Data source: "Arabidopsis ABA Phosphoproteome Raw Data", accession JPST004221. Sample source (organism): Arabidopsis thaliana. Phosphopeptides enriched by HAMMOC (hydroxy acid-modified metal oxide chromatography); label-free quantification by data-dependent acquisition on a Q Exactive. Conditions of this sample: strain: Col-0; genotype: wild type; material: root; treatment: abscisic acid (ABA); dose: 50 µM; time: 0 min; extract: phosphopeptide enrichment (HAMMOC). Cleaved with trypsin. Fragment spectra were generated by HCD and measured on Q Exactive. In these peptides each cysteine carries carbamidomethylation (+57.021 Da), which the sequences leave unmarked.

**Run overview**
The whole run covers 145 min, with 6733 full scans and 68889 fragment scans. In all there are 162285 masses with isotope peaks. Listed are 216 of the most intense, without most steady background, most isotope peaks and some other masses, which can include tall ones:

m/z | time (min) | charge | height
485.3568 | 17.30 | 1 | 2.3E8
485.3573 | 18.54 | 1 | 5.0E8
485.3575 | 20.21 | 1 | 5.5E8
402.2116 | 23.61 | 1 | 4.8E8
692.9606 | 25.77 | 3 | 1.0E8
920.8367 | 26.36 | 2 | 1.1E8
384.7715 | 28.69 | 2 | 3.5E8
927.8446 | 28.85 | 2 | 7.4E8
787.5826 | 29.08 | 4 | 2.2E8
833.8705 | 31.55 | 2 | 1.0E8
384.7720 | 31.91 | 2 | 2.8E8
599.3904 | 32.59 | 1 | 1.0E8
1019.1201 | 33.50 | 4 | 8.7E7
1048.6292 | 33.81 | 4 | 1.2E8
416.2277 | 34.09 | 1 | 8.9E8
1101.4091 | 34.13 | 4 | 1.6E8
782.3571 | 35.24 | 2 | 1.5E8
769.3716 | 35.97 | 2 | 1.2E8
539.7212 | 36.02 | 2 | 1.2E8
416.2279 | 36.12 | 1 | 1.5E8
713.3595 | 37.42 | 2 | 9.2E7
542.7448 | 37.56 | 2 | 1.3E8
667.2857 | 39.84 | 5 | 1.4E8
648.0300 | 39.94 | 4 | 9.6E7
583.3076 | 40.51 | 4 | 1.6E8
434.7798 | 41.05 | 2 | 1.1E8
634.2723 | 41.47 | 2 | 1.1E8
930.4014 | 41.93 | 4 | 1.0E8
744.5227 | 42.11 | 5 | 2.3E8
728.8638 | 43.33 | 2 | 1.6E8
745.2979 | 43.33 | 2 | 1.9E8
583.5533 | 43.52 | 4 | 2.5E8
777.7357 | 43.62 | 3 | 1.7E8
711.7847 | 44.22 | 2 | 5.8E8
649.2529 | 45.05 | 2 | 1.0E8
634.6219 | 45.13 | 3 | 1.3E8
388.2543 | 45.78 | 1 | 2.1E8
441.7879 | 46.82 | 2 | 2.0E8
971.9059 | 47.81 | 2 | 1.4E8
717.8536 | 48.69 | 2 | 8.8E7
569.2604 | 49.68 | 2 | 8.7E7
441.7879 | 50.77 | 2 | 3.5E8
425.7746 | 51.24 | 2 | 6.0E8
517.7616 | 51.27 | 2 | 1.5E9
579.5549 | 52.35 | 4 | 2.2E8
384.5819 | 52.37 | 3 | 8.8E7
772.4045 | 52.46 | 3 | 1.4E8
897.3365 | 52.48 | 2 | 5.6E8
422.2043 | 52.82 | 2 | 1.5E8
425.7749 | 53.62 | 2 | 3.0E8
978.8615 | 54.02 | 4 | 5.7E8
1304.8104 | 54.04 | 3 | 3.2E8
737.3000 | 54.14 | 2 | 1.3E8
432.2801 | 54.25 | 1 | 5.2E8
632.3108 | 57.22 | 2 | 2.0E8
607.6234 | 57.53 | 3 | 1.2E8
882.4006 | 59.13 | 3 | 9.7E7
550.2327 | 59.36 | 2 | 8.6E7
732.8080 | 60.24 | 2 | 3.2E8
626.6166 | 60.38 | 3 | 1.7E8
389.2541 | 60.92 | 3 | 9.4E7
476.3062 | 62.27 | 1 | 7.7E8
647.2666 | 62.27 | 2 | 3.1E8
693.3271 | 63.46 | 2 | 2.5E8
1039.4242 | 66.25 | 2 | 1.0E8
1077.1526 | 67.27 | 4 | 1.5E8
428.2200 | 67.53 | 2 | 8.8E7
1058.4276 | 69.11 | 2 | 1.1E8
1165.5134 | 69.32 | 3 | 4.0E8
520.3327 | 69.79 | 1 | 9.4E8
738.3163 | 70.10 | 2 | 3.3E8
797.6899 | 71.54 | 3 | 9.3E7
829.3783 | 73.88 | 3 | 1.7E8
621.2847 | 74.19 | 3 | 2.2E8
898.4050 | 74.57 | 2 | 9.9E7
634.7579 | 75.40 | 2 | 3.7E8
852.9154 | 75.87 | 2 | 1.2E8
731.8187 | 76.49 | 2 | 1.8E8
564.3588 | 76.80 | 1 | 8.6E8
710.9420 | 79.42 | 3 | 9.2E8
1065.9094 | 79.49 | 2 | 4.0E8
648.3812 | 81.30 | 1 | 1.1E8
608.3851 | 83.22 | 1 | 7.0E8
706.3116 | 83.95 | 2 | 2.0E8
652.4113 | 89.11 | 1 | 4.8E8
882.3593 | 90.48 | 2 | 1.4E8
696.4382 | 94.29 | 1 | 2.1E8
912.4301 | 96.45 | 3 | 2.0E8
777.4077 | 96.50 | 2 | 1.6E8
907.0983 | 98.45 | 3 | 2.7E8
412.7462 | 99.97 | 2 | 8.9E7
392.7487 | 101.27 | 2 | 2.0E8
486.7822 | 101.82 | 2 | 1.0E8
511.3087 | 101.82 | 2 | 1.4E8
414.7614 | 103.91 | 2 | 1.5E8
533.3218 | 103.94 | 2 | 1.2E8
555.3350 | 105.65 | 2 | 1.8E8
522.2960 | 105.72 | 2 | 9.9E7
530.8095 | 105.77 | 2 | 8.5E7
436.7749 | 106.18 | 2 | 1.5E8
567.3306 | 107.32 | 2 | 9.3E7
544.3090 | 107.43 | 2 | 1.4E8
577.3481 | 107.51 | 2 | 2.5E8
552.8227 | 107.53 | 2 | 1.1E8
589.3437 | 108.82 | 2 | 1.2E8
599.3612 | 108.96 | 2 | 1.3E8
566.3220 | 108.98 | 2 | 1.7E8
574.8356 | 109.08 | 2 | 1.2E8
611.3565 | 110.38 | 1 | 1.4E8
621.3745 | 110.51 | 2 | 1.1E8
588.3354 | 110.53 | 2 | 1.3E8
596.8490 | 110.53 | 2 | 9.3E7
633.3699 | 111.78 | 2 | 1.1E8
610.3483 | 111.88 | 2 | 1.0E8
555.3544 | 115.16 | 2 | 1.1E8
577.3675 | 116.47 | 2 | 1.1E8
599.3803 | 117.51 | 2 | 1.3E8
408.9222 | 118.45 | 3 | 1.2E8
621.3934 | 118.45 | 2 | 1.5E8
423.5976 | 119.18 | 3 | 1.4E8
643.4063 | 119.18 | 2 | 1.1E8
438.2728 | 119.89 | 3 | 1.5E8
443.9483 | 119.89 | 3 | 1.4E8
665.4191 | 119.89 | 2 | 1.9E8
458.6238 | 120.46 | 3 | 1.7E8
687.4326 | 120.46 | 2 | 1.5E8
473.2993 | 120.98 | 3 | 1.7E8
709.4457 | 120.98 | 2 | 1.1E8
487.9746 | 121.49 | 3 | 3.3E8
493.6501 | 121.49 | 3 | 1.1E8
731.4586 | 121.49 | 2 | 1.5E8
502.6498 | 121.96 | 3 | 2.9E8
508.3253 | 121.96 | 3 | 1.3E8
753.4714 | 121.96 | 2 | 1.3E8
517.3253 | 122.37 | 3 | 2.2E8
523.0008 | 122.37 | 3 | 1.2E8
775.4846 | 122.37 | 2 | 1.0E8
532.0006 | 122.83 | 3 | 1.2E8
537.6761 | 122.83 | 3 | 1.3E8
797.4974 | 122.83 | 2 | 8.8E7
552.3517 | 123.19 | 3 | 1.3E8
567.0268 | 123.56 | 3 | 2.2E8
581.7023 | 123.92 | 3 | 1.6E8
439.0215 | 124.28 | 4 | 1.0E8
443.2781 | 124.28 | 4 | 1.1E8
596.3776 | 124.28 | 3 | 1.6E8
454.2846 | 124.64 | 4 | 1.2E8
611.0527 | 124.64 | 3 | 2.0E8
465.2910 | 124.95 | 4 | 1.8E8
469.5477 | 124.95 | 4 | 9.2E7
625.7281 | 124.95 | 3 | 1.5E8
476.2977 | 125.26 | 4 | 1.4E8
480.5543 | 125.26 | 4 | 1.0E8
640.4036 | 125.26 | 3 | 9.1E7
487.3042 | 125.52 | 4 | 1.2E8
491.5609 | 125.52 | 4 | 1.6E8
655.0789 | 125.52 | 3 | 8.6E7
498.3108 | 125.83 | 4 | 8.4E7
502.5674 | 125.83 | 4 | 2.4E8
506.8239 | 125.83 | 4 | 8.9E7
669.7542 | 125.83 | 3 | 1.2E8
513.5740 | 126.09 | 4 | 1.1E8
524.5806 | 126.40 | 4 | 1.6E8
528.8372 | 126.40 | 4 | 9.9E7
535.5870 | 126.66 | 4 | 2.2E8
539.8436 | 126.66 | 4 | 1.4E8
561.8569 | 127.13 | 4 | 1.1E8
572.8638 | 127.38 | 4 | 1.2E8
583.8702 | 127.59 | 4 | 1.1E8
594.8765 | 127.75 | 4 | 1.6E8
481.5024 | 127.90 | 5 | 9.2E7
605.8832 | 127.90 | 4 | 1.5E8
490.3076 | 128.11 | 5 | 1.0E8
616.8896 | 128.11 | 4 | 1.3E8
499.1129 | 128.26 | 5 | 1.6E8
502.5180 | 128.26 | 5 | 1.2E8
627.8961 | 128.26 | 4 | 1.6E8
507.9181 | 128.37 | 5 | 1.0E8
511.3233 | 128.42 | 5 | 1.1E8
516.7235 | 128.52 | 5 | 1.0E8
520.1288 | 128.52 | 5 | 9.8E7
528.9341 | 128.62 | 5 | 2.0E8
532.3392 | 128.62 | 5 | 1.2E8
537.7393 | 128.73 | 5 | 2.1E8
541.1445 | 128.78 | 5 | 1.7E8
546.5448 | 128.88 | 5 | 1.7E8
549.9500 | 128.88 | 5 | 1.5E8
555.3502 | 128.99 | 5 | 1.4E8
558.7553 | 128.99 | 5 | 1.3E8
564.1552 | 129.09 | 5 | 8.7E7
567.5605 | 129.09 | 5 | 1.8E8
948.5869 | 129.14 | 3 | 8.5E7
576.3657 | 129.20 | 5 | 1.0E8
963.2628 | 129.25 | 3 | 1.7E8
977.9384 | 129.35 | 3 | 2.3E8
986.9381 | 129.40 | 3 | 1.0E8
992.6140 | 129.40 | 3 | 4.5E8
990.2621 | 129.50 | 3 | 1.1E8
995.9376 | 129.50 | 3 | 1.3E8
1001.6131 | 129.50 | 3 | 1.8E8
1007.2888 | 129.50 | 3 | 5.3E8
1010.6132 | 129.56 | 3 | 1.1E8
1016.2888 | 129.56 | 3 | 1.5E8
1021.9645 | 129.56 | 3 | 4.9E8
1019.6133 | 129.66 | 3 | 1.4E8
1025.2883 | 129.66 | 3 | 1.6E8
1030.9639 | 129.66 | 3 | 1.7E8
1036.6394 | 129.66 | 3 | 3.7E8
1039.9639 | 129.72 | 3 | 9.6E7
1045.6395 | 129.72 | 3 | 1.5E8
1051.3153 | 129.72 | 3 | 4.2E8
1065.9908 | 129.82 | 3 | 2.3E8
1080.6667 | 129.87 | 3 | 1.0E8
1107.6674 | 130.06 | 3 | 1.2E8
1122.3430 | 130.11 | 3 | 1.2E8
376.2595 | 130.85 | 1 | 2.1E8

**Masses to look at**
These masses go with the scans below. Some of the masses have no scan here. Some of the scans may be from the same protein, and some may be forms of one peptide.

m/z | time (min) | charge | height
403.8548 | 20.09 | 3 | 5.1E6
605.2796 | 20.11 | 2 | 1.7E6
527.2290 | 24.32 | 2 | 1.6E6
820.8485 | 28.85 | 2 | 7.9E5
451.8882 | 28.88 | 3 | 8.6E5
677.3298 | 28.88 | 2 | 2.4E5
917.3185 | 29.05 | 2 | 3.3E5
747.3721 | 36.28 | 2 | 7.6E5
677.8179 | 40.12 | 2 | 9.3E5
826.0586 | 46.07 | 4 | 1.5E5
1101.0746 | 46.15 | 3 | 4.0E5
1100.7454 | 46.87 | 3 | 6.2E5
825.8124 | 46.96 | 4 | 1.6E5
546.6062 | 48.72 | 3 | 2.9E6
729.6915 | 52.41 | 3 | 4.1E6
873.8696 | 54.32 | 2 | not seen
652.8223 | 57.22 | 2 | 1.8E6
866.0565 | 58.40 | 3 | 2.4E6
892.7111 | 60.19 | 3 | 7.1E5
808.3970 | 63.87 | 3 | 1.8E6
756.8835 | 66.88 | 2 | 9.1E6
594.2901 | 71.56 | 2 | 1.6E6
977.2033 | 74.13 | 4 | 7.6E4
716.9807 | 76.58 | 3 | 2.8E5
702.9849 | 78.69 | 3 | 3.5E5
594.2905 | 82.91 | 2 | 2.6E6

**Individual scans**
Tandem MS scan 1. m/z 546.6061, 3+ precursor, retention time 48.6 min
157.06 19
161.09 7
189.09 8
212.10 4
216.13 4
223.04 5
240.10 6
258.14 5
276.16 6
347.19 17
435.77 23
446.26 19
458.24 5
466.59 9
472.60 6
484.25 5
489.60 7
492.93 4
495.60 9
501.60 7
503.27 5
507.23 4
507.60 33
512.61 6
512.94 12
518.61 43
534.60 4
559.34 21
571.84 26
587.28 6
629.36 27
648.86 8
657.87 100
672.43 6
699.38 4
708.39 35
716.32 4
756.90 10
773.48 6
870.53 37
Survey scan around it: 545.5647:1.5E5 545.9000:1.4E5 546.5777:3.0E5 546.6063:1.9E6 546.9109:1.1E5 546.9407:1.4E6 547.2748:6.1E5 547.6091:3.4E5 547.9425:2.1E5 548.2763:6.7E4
Best candidate: unknown

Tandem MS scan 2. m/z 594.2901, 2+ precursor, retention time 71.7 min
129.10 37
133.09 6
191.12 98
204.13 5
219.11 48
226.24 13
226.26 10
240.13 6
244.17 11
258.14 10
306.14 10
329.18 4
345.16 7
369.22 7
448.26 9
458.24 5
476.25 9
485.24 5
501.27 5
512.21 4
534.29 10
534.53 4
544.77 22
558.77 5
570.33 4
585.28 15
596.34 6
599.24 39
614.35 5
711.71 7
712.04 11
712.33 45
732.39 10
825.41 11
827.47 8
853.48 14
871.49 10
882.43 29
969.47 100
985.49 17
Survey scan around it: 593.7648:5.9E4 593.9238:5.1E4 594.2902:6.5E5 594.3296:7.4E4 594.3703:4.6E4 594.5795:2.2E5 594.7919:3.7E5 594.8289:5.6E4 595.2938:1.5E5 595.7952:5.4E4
Best candidate: AFSGLISTS(ph)PK (strong); else AFSGLIST(ph)SPK (very weak)
Protein: Phosphate transporter PHO1 homolog 5 (PHO1-H5, Q6R8G5)
Ion assignments (first sequence):
mz,ion
129.10,y1-H2O
191.12,a2
219.11,b2
240.13,int SGL-H2O
244.17,y2
258.14,int SGL
306.14,b3
345.16,b4-H2O
448.26,a5
458.24,b5-H2O
476.25,b5
485.24,y9(2+)
501.27,y5-H3PO4
512.21,y4
558.77,y10(2+)
585.28,precursor-H2O(2+)
599.24,y5
614.35,y6-H3PO4
712.33,y6
825.41,y7
871.49,y9-H3PO4
882.43,y8
969.47,y9

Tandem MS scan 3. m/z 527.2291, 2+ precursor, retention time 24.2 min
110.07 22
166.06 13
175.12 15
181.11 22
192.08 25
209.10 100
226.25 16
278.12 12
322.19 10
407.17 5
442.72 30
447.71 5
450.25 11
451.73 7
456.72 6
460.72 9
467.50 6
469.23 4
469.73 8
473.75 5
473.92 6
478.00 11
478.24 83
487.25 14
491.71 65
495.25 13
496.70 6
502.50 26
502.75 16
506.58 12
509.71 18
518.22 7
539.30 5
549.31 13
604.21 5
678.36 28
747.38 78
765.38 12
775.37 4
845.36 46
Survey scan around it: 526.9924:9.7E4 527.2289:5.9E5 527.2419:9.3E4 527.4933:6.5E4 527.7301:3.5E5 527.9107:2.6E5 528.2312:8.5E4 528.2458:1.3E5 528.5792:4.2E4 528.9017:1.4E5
Best candidate: AHS(ph)EVQFR (very strong)
Protein: bZIP transcription factor 18 (BZIP18, O22873)
Ion assignments:
mz,ion
110.07,imm H
175.12,y1
181.11,a2
209.10,b2
278.12,b3-H3PO4
322.19,y2
407.17,b4-H3PO4
442.72,y7-H3PO4(2+)
450.25,y3
478.24,precursor-H3PO4(2+)
491.71,y7(2+)
518.22,precursor-H2O(2+)
549.31,y4
604.21,b5
678.36,y5
747.38,y6-H3PO4
845.36,y6

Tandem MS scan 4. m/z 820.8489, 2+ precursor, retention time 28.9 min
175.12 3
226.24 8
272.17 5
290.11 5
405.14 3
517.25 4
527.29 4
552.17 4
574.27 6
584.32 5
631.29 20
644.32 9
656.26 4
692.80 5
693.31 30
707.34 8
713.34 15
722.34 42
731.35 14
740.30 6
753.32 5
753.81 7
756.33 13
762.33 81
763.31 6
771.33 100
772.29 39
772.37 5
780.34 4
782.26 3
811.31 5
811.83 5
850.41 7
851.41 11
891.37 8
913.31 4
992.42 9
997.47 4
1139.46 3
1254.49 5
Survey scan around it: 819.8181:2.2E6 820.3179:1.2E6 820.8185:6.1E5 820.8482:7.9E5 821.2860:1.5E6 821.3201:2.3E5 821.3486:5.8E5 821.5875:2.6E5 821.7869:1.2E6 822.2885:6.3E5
Best candidate: LGSGSGSAS(ph)DSAGPSAPR (weak); else LGSGSGSASDS(ph)AGPSAPR (very weak); else LGSGSGS(ph)ASDSAGPSAPR (very weak)
Protein: bZIP transcription factor 18 (BZIP18, O22873)
Ion assignments (first sequence):
mz,ion
175.12,y1
272.17,y2
527.29,y5
584.32,y6
811.83,precursor-H2O(2+)
997.47,y11-H3PO4

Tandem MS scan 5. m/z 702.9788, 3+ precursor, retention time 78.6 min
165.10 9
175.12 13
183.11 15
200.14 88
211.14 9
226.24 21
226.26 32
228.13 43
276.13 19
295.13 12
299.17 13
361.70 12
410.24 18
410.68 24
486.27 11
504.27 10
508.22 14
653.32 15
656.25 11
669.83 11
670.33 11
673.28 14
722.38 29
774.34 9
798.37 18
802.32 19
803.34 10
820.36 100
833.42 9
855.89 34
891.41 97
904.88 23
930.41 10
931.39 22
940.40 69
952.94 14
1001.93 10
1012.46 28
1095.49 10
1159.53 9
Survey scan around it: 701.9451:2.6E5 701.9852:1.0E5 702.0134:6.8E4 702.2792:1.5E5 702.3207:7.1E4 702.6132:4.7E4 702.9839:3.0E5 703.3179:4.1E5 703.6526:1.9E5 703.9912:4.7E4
Best candidate: GADSENVEPLFQPTNPS(ph)PK (strong)
Protein: AT3g49800/T16K5_150 (T16K5.150, Q9M2X8)
Ion assignments:
mz,ion
361.70,y7-H3PO4(2+)
410.24,y4-H3PO4
410.68,y7(2+)
486.27,int PLFQ
508.22,y4
653.32,y11(2+)
656.25,b7-NH3
670.33,precursor-H3PO4(3+)
673.28,b7
722.38,y7-H3PO4
802.32,b8
803.34,y7-NH3
820.36,y7
930.41,y8-H2O
931.39,y8-NH3
1012.46,b10
1095.49,y9
1159.53,b11

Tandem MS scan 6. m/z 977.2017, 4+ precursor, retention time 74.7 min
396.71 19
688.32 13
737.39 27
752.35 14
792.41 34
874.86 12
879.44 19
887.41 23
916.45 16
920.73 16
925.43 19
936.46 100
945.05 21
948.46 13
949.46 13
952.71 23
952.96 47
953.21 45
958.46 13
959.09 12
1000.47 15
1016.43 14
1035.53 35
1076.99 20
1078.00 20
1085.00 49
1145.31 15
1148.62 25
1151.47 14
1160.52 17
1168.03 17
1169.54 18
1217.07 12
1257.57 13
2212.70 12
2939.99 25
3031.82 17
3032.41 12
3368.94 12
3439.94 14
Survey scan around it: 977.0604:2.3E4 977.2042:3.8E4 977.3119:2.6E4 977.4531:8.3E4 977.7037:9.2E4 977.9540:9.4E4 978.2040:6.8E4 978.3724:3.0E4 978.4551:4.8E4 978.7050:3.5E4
Best candidate: none found

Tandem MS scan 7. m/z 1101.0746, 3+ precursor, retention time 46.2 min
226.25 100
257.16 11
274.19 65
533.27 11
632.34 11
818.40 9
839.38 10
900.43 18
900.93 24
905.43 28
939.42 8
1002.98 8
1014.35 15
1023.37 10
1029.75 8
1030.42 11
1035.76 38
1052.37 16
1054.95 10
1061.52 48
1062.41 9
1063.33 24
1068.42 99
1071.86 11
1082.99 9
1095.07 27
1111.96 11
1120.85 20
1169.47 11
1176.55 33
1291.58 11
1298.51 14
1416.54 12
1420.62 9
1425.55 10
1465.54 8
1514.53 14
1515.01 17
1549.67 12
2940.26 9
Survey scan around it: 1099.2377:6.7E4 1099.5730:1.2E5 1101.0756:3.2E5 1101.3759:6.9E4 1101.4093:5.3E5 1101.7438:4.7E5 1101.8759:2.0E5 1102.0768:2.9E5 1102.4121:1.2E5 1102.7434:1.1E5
Best candidate: AGKS(ph)S(ph)DEEDDDDAEKEEDN(deam)GVSGEVSGDVR (strong)
Protein: Phosphate transporter PHO1 homolog 5 (PHO1-H5, Q6R8G5)
Ion assignments:
mz,ion
257.16,b3
274.19,y2
533.27,y5
632.34,y6
818.40,y8
839.38,y16(2+)
905.43,y9
939.42,y18(2+)
1014.35,b18-H3PO4(2+)
1061.52,y11
1063.33,b18(2+)
1068.42,precursor-H3PO4(3+)
1071.86,b19-H3PO4(2+)
1095.07,precursor-H2O(3+)
1111.96,y21(2+)
1120.85,b19(2+)
1169.47,y22(2+)
1176.55,y12
1291.58,y13
1298.51,y24(2+)
1420.62,y14
1465.54,b28-H3PO4(2+)
1514.53,b28(2+)
1549.67,y15

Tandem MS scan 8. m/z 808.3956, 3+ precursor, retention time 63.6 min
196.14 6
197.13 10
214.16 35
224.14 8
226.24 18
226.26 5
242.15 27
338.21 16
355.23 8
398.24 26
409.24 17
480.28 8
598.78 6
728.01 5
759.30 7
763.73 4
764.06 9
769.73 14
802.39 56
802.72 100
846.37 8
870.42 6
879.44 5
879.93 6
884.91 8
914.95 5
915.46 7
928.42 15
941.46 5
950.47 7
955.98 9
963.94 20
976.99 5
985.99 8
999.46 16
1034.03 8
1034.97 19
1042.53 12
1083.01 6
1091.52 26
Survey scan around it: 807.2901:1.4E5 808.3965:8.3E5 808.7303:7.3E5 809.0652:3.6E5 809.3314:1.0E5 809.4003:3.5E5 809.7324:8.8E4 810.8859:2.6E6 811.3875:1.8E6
Best candidate: QILAAASGALESN(deam)GRHPPS(ph)SPPGK (strong)
Protein: DENN domain and WD repeat-containing protein SCD1 (SCD1, Q8RXA7)
Ion assignments:
mz,ion
214.16,a2
224.14,b2-H2O
242.15,b2
338.21,b3-NH3
355.23,b3
398.24,y4
409.24,b4-NH3
480.28,b5-NH3
598.78,y11(2+)
728.01,y22(3+)
802.39,precursor-H2O(3+)
802.72,precursor-NH3(3+)
846.37,y8
879.44,y18-H3PO4(2+)
884.91,y17(2+)
914.95,y19-H3PO4(2+)
915.46,y19-H3PO4(2+) iso1
928.42,y18(2+)
950.47,y20-H3PO4(2+)
963.94,y19(2+)
985.99,y21-H3PO4(2+)
999.46,y20(2+)
1034.97,y21(2+)
1042.53,y22-H3PO4(2+)
1083.01,y22-NH3(2+)
1091.52,y22(2+)

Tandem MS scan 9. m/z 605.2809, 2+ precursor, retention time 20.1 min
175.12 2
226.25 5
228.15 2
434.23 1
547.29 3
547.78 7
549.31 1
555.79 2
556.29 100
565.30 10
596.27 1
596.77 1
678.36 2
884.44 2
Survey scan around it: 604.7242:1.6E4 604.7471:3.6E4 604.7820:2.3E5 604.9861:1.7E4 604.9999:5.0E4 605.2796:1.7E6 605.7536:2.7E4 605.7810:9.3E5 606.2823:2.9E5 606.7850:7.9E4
Compared with scan 3, this peptide measures about 156.10 Da heavier. Recurring here: that scan's y1, y4 and y5.
Best candidate: RAHS(ph)EVQFR (very strong)
Protein: bZIP transcription factor 18 (BZIP18, O22873)
Ion assignments:
mz,ion
175.12,y1
228.15,b2
434.23,b4-H3PO4
549.31,y4
556.29,precursor-H3PO4(2+)
596.27,precursor-H2O(2+)
596.77,precursor-NH3(2+)
678.36,y5
884.44,y7-H3PO4

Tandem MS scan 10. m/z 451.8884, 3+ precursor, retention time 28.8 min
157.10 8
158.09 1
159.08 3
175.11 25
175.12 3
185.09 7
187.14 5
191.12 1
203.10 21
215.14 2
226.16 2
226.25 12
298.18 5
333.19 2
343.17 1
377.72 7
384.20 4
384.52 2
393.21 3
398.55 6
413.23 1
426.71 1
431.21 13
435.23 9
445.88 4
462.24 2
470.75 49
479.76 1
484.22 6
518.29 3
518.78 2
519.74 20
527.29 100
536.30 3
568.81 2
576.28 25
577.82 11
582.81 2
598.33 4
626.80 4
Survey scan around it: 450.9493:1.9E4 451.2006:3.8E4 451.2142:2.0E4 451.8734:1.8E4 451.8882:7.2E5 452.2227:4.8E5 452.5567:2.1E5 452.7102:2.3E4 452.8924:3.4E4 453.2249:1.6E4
Best candidate: TTLADRPVS(ph)ASR (strong)
Protein: Flocculation FLO11-like protein (AXX17_At3g08590, A0A384L0R7)
Ion assignments:
mz,ion
158.09,y1-NH3
159.08,int AS
175.11,a2
175.12,y1
185.09,b2-H2O
187.14,int TL-CO
203.10,b2
215.14,int TL
298.18,b3-H2O
333.19,y3
343.17,int ADR
377.72,y7-H3PO4(2+)
384.52,y10(3+)
426.71,y7(2+)
435.23,y8-H3PO4(2+)
445.88,precursor-H2O(3+)
470.75,y9-H3PO4(2+)
484.22,y8(2+)
519.74,y9(2+)
527.29,y10-H3PO4(2+)
576.28,y10(2+)
577.82,y11-H3PO4(2+)
598.33,y6-H3PO4
626.80,y11(2+)

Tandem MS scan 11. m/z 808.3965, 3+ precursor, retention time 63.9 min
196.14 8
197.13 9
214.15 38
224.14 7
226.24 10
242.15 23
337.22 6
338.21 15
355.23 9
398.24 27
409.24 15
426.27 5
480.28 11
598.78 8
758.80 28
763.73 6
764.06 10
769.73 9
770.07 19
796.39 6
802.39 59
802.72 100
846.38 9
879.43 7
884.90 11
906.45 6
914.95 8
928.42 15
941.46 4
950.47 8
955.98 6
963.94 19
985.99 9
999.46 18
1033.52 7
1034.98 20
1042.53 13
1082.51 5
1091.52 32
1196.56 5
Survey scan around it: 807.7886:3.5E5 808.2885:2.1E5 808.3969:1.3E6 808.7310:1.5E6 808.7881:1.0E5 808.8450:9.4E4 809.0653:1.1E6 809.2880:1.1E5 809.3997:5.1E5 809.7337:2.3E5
The same precursor as scan 8 and at about the same time. The peaks in common include scan 8's y8, y11(2+), y17(2+), y18(2+), y19(2+), y20(2+), y21(2+) and y22(2+).
Best candidate: QILAAASGALESN(deam)GRHPPS(ph)SPPGK (strong)
Protein: DENN domain and WD repeat-containing protein SCD1 (SCD1, Q8RXA7)
Ion assignments:
mz,ion
214.15,a2
224.14,b2-H2O
242.15,b2
337.22,b3-H2O
338.21,b3-NH3
355.23,b3
398.24,y4
409.24,b4-NH3
426.27,b4
480.28,b5-NH3
598.78,y11(2+)
802.39,precursor-H2O(3+)
802.72,precursor-NH3(3+)
846.38,y8
879.43,y18-H3PO4(2+)
884.90,y17(2+)
914.95,y19-H3PO4(2+)
928.42,y18(2+)
950.47,y20-H3PO4(2+)
963.94,y19(2+)
985.99,y21-H3PO4(2+)
999.46,y20(2+)
1034.98,y21(2+)
1042.53,y22-H3PO4(2+)
1082.51,y22-H2O(2+)
1091.52,y22(2+)
1196.56,y11

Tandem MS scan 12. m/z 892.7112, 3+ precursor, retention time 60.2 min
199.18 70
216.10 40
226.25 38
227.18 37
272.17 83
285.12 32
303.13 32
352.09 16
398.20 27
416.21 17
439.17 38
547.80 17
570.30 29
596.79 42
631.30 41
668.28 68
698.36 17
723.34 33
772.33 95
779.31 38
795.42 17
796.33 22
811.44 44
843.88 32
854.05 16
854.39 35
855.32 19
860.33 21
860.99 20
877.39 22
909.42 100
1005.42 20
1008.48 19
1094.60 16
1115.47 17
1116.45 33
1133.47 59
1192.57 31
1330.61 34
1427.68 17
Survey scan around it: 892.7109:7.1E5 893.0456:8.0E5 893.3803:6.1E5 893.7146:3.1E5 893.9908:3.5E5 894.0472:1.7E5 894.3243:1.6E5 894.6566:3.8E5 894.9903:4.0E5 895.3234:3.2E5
Best candidate: TNSIENSGSDQPSS(ph)PSVLQTQS(ph)PR (strong); else TNSIENSGSDQPS(ph)SPSVLQTQS(ph)PR (very weak)
Protein: AT3g49800/T16K5_150 (T16K5.150, Q9M2X8)
Ion assignments (first sequence):
mz,ion
216.10,b2
272.17,y2
285.12,b3-H2O
303.13,b3
352.09,int PSS(ph)
398.20,b4-H2O
416.21,b4
439.17,y3
547.80,y10-H3PO4(2+)
570.30,y5-H3PO4
596.79,y10(2+)
631.30,y11-H3PO4(2+)
668.28,y5
698.36,y6-H3PO4
723.34,y13-H3PO4(2+)
772.33,y13(2+)
779.31,y6-NH3
796.33,y6
811.44,y7-H3PO4
909.42,y7
1005.42,b10
1008.48,y8
1094.60,y10-H3PO4
1115.47,b11-H2O
1116.45,b11-NH3
1133.47,b11
1192.57,y10

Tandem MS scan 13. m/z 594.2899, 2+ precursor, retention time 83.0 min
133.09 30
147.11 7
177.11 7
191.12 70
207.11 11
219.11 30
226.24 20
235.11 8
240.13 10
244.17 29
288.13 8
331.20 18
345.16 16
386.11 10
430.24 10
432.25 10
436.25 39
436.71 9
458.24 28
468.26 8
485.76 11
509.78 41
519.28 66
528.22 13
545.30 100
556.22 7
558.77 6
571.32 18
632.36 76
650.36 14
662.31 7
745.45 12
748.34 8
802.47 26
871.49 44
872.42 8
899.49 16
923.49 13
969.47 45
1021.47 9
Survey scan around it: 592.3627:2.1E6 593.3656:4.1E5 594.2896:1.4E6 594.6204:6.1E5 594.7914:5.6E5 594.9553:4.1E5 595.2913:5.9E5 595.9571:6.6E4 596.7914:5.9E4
Same precursor as scan 2, but 11 min later. A modification may sit on another residue here, which would move the fragments between the two sites. Recurring here: scan 2's b2, y2, y9 and y10(2+).
Best candidate: AFS(ph)GLISTSPK (very strong)
Protein: Phosphate transporter PHO1 homolog 5 (PHO1-H5, Q6R8G5)
Ion assignments:
mz,ion
147.11,y1
191.12,a2
219.11,b2
244.17,y2
288.13,b3-H3PO4
331.20,y3
345.16,b4-H3PO4
386.11,b3
432.25,y4
436.25,y9-H3PO4(2+)
458.24,b5-H3PO4
509.78,y10-H3PO4(2+)
519.28,y5
528.22,a5
545.30,precursor-H3PO4(2+)
556.22,b5
558.77,y10(2+)
571.32,b6-H3PO4
632.36,y6
745.45,y7
802.47,y8
871.49,y9-H3PO4
969.47,y9

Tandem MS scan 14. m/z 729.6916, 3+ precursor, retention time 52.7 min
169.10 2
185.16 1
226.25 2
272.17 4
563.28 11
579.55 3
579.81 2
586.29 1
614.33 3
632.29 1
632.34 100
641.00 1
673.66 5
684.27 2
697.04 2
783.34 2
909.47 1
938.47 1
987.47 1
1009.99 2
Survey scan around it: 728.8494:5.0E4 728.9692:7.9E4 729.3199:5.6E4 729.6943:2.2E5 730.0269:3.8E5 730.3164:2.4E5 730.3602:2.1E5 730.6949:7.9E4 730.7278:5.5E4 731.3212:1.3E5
Best candidate: PAPAYHDKPVQSLVTGSS(ph)PR (weak); else PAPAYHDKPVQSLVTGS(ph)SPR (very weak)
Protein: AT3g49800/T16K5_150 (T16K5.150, Q9M2X8), if the peptide is right
Ion assignments (first sequence):
mz,ion
169.10,b2
272.17,y2
586.29,y6-H3PO4
673.66,y18(3+)
684.27,y6
697.04,precursor-H3PO4(3+)
783.34,y7
909.47,b18-H3PO4(2+)
1009.99,y18(2+)

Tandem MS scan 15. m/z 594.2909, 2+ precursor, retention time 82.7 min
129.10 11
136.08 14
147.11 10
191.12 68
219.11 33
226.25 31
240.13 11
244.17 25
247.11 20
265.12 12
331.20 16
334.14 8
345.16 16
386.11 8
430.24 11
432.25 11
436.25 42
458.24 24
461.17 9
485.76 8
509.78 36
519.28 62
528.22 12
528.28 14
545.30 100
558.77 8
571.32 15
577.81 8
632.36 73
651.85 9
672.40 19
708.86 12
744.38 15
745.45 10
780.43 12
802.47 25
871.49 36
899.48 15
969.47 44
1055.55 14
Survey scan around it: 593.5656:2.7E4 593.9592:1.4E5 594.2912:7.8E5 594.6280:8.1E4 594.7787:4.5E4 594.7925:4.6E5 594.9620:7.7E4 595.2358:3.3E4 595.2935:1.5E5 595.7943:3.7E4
The same precursor as scan 2, but 11 min later. A modification may sit on another residue here, which would move the fragments between the two sites. Recurring here: scan 2's b2, y2, y9 and y10(2+).
Best candidate: AFS(ph)GLISTSPK (very strong)
Protein: Phosphate transporter PHO1 homolog 5 (PHO1-H5, Q6R8G5)
Ion assignments:
mz,ion
129.10,y1-H2O
147.11,y1
191.12,a2
219.11,b2
244.17,y2
331.20,y3
345.16,b4-H3PO4
386.11,b3
432.25,y4
436.25,y9-H3PO4(2+)
458.24,b5-H3PO4
509.78,y10-H3PO4(2+)
519.28,y5
545.30,precursor-H3PO4(2+)
558.77,y10(2+)
571.32,b6-H3PO4
632.36,y6
802.47,y8
871.49,y9-H3PO4
969.47,y9

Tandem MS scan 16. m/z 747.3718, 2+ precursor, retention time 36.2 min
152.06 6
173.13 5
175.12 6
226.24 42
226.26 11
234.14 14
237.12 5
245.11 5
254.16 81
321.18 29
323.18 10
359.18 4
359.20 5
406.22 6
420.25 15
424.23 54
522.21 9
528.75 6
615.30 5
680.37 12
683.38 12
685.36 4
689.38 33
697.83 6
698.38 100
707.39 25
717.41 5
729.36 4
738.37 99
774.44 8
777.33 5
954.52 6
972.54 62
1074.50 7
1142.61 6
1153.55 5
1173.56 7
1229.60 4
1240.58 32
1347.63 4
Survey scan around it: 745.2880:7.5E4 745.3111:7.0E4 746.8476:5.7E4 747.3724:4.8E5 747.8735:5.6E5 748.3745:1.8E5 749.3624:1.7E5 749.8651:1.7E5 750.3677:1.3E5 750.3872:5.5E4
Best candidate: RPST(ph)PTGPSIVSSK (moderate); else RPS(ph)TPTGPSIVSSK (very weak)
Protein: Flocculation FLO11-like protein (AXX17_At3g08590, A0A384L0R7)
Ion assignments (first sequence):
mz,ion
234.14,y2
254.16,b2
321.18,y3
323.18,b3-H2O
420.25,y4
424.23,b4-H3PO4
522.21,b4
528.75,b10-H2O(2+)
698.38,precursor-H3PO4(2+)
717.41,y7
738.37,precursor-H2O(2+)
774.44,y8
777.33,b7
954.52,y10-H2O
972.54,y10
1074.50,b10
1142.61,y12-H3PO4
1153.55,y11
1173.56,b11
1240.58,y12
1347.63,b13

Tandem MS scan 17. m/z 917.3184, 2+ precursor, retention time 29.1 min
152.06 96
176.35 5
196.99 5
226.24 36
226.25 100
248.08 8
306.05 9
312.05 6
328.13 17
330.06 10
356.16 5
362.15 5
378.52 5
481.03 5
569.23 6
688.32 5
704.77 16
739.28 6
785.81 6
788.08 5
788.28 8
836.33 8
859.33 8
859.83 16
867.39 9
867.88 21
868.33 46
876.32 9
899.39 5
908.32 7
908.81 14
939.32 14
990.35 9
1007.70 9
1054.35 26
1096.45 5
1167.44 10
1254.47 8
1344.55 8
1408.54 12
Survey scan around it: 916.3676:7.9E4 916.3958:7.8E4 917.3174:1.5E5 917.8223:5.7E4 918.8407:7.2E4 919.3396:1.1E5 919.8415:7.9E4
Best candidate: GSNS(ph)PGSIDSSM(ox)DM(ox)HAE (strong)
Protein: hypothetical protein (AT9943_LOCUS15144, A0A7G2F196)
Ion assignments:
mz,ion
328.13,b4-H3PO4
356.16,y3
569.23,b7-H3PO4
704.77,y13(2+)
739.28,y14-H3PO4(2+)
788.28,y14(2+)
868.33,precursor-H3PO4(2+)
908.32,precursor-H2O(2+)
908.81,precursor-NH3(2+)
939.32,y8
990.35,y9-CH4SO
1054.35,y9
1167.44,y10
1254.47,y11
1344.55,y13-CH4SO
1408.54,y13

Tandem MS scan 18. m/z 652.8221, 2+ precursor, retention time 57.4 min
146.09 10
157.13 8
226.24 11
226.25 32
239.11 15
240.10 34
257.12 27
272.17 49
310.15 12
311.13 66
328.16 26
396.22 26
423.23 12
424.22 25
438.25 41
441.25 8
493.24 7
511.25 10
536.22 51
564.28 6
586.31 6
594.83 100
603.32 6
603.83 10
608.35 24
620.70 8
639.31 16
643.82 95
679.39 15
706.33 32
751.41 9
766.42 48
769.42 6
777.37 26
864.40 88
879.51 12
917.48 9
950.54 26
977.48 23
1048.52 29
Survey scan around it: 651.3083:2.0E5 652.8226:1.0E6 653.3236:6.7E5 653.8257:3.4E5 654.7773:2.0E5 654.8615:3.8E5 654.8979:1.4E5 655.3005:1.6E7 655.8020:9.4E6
Best candidate: QQAISAGLPS(ph)PR (very strong)
Protein: DENN domain and WD repeat-containing protein SCD1 (SCD1, Q8RXA7)
Ion assignments:
mz,ion
239.11,b2-H2O
240.10,b2-NH3
257.12,b2
272.17,y2
310.15,b3-H2O
311.13,b3-NH3
328.16,b3
423.23,b4-H2O
424.22,b4-NH3
438.25,y4-H3PO4
441.25,b4
511.25,b5-NH3
536.22,y4
603.83,precursor-H3PO4(2+)
608.35,y6-H3PO4
639.31,b7-NH3
643.82,precursor-H2O(2+)
679.39,y7-H3PO4
706.33,y6
751.41,b8-H2O
766.42,y8-H3PO4
769.42,b8
777.37,y7
864.40,y8
879.51,y9-H3PO4
950.54,y10-H3PO4
977.48,y9
1048.52,y10

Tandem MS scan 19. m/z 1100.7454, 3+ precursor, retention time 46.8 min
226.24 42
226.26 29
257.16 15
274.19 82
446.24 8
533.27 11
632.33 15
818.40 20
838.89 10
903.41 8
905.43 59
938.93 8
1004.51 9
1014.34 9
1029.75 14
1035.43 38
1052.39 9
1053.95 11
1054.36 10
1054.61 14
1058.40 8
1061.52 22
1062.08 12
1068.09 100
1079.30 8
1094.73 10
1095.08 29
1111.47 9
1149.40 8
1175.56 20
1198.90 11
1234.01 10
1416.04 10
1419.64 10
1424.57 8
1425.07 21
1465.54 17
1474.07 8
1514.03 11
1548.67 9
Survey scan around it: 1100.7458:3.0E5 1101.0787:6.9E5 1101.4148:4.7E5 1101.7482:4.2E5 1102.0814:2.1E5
Compared with scan 7, this peptide measures about 0.99 Da lighter. Recurring here: scan 7's b3, y2, y5, y6, y8, y9 and y11. Shifted by that mass, divided by the ion's charge: that scan's b28(2+) to 1514.03, y12 to 1175.56, y14 to 1419.64, y15 to 1548.67, y16(2+) to 838.89.
Best candidate: AGKS(ph)S(ph)DEEDDDDAEKEEDNGVSGEVSGDVR (very strong)
Protein: Phosphate transporter PHO1 homolog 5 (PHO1-H5, Q6R8G5)
Ion assignments:
mz,ion
257.16,b3
274.19,y2
446.24,y4
533.27,y5
632.33,y6
818.40,y8
838.89,y16(2+)
903.41,y17(2+)
905.43,y9
938.93,y18(2+)
1004.51,y10
1014.34,b18-H3PO4(2+)
1053.95,y20(2+)
1061.52,y11
1068.09,precursor-H3PO4(3+)
1079.30,b9
1094.73,precursor-H2O(3+)
1111.47,y21(2+)
1149.40,b21-H3PO4(2+)
1175.56,y12
1419.64,y14
1514.03,b28(2+)
1548.67,y15

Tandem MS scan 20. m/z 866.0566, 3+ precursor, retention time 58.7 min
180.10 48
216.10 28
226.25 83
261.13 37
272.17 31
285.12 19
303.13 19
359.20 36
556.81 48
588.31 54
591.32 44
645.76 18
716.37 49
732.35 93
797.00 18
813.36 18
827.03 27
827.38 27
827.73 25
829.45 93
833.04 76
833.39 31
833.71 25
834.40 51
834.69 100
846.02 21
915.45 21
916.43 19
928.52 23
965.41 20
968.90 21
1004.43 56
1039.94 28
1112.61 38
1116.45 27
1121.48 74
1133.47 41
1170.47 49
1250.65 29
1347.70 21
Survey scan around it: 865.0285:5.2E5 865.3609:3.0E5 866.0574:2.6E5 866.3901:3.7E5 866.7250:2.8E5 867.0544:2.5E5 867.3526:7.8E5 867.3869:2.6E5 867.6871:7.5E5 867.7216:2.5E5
Relative to scan 12, the neutral mass is about 79.96 Da lighter. Recurring here: scan 12's b2, b3, b11 and y2. Moved by the same mass: scan 12's y3 to 359.20, y5 to 588.31, y6 to 716.37, y7 to 829.45, y8 to 928.52.
Best candidate: TNSIENSGSDQPSS(ph)PSVLQTQSPR (strong)
Protein: AT3g49800/T16K5_150 (T16K5.150, Q9M2X8)
Ion assignments:
mz,ion
216.10,b2
272.17,y2
285.12,b3-H2O
303.13,b3
359.20,y3
556.81,y10(2+)
588.31,y5
591.32,y11-H3PO4(2+)
716.37,y6
732.35,y13(2+)
829.45,y7
833.39,precursor-H3PO4(3+)
928.52,y8
1112.61,y10
1116.45,b11-NH3
1133.47,b11

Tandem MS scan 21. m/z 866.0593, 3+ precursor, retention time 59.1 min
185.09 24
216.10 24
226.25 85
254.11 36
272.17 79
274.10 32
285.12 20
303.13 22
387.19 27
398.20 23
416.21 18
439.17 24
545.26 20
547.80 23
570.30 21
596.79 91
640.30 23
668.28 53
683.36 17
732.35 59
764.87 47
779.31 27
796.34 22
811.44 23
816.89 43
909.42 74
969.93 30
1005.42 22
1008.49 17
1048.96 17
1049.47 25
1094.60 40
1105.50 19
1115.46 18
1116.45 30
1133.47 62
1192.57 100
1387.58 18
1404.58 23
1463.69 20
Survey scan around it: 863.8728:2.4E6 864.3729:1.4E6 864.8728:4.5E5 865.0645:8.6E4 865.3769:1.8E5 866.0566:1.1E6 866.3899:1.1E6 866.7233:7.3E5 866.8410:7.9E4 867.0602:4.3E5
Same precursor as scan 20 and at about the same time. A modification may sit on another residue here, which would move the fragments between the two sites. Recurring here: that scan's b2, b3, b11, y2 and y13(2+).
Best candidate: TNSIENSGSDQPSSPSVLQTQS(ph)PR (very strong)
Protein: AT3g49800/T16K5_150 (T16K5.150, Q9M2X8)
Ion assignments:
mz,ion
185.09,int PS
216.10,b2
272.17,y2
285.12,b3-H2O
303.13,b3
398.20,b4-H2O
416.21,b4
439.17,y3
545.26,b5
547.80,y10-H3PO4(2+)
570.30,y5-H3PO4
596.79,y10(2+)
640.30,y11(2+)
668.28,y5
683.36,y13-H3PO4(2+)
732.35,y13(2+)
779.31,y6-NH3
796.34,y6
811.44,y7-H3PO4
909.42,y7
1008.49,y8
1094.60,y10-H3PO4
1115.46,b11-H2O
1116.45,b11-NH3
1133.47,b11
1192.57,y10
1404.58,b14
1463.69,y13

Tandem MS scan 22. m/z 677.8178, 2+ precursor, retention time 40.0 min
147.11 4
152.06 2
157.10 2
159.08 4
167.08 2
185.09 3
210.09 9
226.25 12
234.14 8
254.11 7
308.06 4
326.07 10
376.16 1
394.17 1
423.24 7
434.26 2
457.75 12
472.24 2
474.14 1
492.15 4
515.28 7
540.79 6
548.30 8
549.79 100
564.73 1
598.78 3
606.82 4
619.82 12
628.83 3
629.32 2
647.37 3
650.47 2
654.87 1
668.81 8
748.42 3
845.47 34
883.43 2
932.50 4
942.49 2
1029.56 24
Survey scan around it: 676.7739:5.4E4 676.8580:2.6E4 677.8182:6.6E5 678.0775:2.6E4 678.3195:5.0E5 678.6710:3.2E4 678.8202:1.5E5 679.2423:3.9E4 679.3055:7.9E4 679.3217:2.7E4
Best candidate: GTS(ph)PSPTVNSLSK (very strong)
Protein: Flocculation FLO11-like protein (AXX17_At3g08590, A0A384L0R7)
Ion assignments:
mz,ion
147.11,y1
157.10,int PS-CO
159.08,b2
167.08,int PS-H2O
185.09,int PS
234.14,y2
308.06,b3-H2O
326.07,b3
423.24,y8(2+)
434.26,y4
457.75,y9-H2O(2+)
492.15,b5-H2O
515.28,y10(2+)
548.30,y5
549.79,y11-H3PO4(2+)
598.78,y11(2+)
628.83,precursor-H3PO4(2+)
647.37,y6
668.81,precursor-H2O(2+)
748.42,y7
845.47,y8
932.50,y9
1029.56,y10

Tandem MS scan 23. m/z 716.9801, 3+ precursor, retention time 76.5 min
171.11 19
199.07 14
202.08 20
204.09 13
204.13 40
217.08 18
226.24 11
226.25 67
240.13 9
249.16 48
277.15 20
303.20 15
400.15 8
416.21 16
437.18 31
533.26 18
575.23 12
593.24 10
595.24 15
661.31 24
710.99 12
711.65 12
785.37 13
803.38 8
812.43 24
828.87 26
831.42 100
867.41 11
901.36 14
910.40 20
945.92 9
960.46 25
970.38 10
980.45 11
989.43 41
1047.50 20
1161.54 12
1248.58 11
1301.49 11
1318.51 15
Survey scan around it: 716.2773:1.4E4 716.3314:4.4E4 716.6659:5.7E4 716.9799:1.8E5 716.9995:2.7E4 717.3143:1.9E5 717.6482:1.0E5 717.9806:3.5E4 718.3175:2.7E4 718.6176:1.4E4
Best candidate: YLCSS(ph)PLSNSELGQDDVGK (moderate); else YLCS(ph)SPLSNSELGQDDVGK (very weak)
Protein: Geranylgeranyl transferase type-2 subunit alpha 1 (RGTA1, Q8VYB7)
Ion assignments (first sequence):
mz,ion
171.11,int LG
199.07,int SE-H2O
202.08,int SN
204.13,y2
217.08,int SE
249.16,a2
277.15,b2
303.20,y3
416.21,y8(2+)
437.18,b3
533.26,y5
593.24,b5-H3PO4
661.31,y6
803.38,b7-H3PO4
831.42,y8
901.36,b7
960.46,y9
970.38,b8-H2O
1047.50,y10
1161.54,y11
1248.58,y12
1301.49,b11-NH3
1318.51,b11

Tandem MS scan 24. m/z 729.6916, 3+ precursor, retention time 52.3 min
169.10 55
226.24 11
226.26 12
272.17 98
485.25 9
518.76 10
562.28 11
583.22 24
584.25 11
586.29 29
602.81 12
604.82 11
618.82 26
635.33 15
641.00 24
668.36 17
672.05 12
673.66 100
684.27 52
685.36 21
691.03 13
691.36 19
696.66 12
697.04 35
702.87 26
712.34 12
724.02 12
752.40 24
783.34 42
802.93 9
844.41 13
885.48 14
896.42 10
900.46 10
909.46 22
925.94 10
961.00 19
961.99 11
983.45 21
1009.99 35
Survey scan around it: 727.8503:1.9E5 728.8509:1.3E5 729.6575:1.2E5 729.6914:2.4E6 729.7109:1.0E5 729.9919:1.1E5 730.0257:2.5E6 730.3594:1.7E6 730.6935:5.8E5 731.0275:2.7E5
Best candidate: PAPAYHDKPVQSLVTGSS(ph)PR (strong)
Protein: AT3g49800/T16K5_150 (T16K5.150, Q9M2X8)
Ion assignments:
mz,ion
169.10,b2
272.17,y2
485.25,y5-H3PO4
583.22,y5
584.25,int PAYHD
586.29,y6-H3PO4
602.81,b11(2+)
673.66,y18(3+)
684.27,y6
685.36,y7-H3PO4
702.87,b13(2+)
712.34,int PAYHDK
752.40,b14(2+)
783.34,y7
802.93,b15(2+)
844.41,y15(2+)
885.48,y9-H3PO4
896.42,y8
909.46,b18-H3PO4(2+)
925.94,y16(2+)
961.00,y18-H3PO4(2+)
983.45,y9
1009.99,y18(2+)

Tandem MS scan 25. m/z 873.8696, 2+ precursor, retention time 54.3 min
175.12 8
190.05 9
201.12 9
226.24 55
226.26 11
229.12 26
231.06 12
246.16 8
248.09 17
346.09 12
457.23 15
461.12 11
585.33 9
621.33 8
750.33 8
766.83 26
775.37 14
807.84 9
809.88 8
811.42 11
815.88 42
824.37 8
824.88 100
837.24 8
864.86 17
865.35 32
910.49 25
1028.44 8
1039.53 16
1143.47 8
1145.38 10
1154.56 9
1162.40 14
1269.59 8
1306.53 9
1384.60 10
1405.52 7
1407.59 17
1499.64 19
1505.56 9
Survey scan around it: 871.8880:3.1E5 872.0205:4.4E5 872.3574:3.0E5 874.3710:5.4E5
Best candidate: KITYDYS(ph)NDFSSAR (weak); else KITYDYSNDFSS(ph)AR (very weak); else KITYDYSNDFS(ph)SAR (very weak)
Protein: Tubby-like F-box protein 1 (TULP1, Q9ZP59)
Ion assignments (first sequence):
mz,ion
175.12,y1
246.16,y2
621.33,b5
824.88,precursor-H3PO4(2+)
864.86,precursor-H2O(2+)
865.35,precursor-NH3(2+)
1028.44,y9-H3PO4
1143.47,y10-H3PO4
1306.53,y11-H3PO4
1407.59,y12-H3PO4
1505.56,y12

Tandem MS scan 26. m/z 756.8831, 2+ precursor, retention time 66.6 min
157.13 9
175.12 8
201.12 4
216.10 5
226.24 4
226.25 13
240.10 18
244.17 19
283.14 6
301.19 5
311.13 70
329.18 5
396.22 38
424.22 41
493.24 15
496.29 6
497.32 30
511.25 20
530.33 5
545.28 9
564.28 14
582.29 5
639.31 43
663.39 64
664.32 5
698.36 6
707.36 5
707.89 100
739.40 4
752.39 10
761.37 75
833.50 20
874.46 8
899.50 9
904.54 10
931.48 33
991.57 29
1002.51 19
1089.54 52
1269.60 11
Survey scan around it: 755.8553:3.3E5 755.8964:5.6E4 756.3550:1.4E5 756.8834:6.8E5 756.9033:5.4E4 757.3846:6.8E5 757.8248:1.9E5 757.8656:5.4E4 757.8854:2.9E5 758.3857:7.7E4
Best candidate: (pyro)-QQAISAGLPS(ph)PRPK (very strong)
Protein: DENN domain and WD repeat-containing protein SCD1 (SCD1, Q8RXA7)
Ion assignments:
mz,ion
201.12,int IS
216.10,int SAG
240.10,b2
244.17,y2
283.14,a3
311.13,b3
329.18,int ISAG
396.22,a4
424.22,b4
493.24,b5-H2O
496.29,y10-H3PO4(2+)
497.32,y4
511.25,b5
545.28,y10(2+)
564.28,b6-H2O
582.29,b6
639.31,b7
663.39,y6-H3PO4
664.32,y5
707.89,precursor-H3PO4(2+)
752.39,b8
761.37,y6
833.50,y8-H3PO4
874.46,y7
904.54,y9-H3PO4
931.48,y8
991.57,y10-H3PO4
1002.51,y9
1089.54,y10
1269.60,b12

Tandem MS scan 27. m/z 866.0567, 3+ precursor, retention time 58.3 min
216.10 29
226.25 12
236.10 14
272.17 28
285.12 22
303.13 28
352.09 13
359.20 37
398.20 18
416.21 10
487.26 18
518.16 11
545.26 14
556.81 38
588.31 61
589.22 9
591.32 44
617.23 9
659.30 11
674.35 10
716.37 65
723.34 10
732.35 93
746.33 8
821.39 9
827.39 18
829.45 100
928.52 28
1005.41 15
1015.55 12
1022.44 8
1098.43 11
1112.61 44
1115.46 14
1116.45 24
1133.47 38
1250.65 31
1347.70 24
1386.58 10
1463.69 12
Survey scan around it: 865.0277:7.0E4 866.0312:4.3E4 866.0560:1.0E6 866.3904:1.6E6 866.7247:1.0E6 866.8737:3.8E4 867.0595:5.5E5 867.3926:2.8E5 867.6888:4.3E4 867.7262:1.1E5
Same precursor as scan 20 and at about the same time. The peaks in common include that scan's y3, y5, y6, y7, y8, y10, y10(2+) and y13(2+).
Best candidate: TNSIENSGSDQPSS(ph)PSVLQTQSPR (strong); else TNSIENSGSDQPS(ph)SPSVLQTQSPR (very weak)
Protein: AT3g49800/T16K5_150 (T16K5.150, Q9M2X8)
Ion assignments (first sequence):
mz,ion
216.10,b2
272.17,y2
285.12,b3-H2O
303.13,b3
352.09,int PSS(ph)
359.20,y3
398.20,b4-H2O
416.21,b4
487.26,y4
545.26,b5
556.81,y10(2+)
588.31,y5
591.32,y11-H3PO4(2+)
659.30,b6
716.37,y6
723.34,y13-H2O(2+)
732.35,y13(2+)
746.33,b7
829.45,y7
928.52,y8
1005.41,b10
1015.55,y9
1112.61,y10
1115.46,b11-H2O
1116.45,b11-NH3
1133.47,b11
1386.58,b14-H3PO4
1463.69,y13

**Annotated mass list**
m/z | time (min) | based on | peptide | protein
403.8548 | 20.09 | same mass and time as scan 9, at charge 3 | RAHS(ph)EVQFR | BZIP18
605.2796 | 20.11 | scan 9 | RAHS(ph)EVQFR | BZIP18
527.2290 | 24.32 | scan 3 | AHS(ph)EVQFR | BZIP18
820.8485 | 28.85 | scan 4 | LGSGSGSAS(ph)DSAGPSAPR (site uncertain) | BZIP18
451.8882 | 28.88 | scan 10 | TTLADRPVS(ph)ASR | Flocculation FLO11-like protein (A0A384L0R7)
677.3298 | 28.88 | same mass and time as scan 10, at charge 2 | TTLADRPVS(ph)ASR | Flocculation FLO11-like protein (A0A384L0R7)
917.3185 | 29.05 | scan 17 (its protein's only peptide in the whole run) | GSNS(ph)PGSIDSSM(ox)DM(ox)HAE | hypothetical protein (A0A7G2F196) (rests on one peptide)
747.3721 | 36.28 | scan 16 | RPST(ph)PTGPSIVSSK (site uncertain) | Flocculation FLO11-like protein (A0A384L0R7)
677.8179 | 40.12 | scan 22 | GTS(ph)PSPTVNSLSK | Flocculation FLO11-like protein (A0A384L0R7)
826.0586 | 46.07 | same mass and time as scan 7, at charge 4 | AGKS(ph)S(ph)DEEDDDDAEKEEDN(deam)GVSGEVSGDVR | PHO1-H5
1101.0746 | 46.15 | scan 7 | AGKS(ph)S(ph)DEEDDDDAEKEEDN(deam)GVSGEVSGDVR | PHO1-H5
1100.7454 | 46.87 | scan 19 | AGKS(ph)S(ph)DEEDDDDAEKEEDNGVSGEVSGDVR | PHO1-H5
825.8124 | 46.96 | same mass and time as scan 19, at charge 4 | AGKS(ph)S(ph)DEEDDDDAEKEEDNGVSGEVSGDVR | PHO1-H5
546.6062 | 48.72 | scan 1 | no label | -
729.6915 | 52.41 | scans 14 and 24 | PAPAYHDKPVQSLVTGSS(ph)PR | T16K5.150
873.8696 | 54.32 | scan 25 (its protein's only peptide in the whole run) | KITYDYS(ph)NDFSSAR (site uncertain) | TULP1 (rests on one peptide)
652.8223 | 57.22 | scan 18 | QQAISAGLPS(ph)PR | SCD1
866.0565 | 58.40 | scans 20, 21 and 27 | TNSIENSGSDQPSSPSVLQTQS(ph)PR | T16K5.150
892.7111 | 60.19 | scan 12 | TNSIENSGSDQPSS(ph)PSVLQTQS(ph)PR (site uncertain) | T16K5.150
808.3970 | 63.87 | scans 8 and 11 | QILAAASGALESN(deam)GRHPPS(ph)SPPGK | SCD1
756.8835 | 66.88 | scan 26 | (pyro)-QQAISAGLPS(ph)PRPK | SCD1
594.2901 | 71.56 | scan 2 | AFSGLISTS(ph)PK (site uncertain) | PHO1-H5
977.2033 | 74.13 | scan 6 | no label | -
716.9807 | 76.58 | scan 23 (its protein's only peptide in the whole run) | YLCSS(ph)PLSNSELGQDDVGK (site uncertain) | RGTA1 (rests on one peptide)
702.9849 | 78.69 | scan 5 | GADSENVEPLFQPTNPS(ph)PK | T16K5.150
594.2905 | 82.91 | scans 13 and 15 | AFS(ph)GLISTSPK | PHO1-H5

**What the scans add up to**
- Scans 2, 7, 13, 15 and 19: 2 peptides of Phosphate transporter PHO1 homolog 5 (PHO1-H5, Q6R8G5). These scans cover residues 61-71 and 238-267 of its 823 residues.
- Scans 3, 4 and 9: 3 peptides of bZIP transcription factor 18 (BZIP18, O22873). These scans cover residues 36-44 and 77-94 of its 367 residues.
- Scans 5, 12, 20, 21, 24 and 27: 3 peptides of AT3g49800/T16K5_150 (T16K5.150, Q9M2X8). These scans cover residues 27-50, 289-307 and 353-372 of its 428 residues. Scan 14 may belong here too.
- Scans 8, 11, 18 and 26: 3 peptides of DENN domain and WD repeat-containing protein SCD1 (SCD1, Q8RXA7). These scans cover residues 502-525 and 761-774 of its 1187 residues.
- Scans 10, 16 and 22: 3 peptides of Flocculation FLO11-like protein (AXX17_At3g08590, A0A384L0R7). These scans cover residues 247-260, 265-277 and 313-324 of its 541 residues.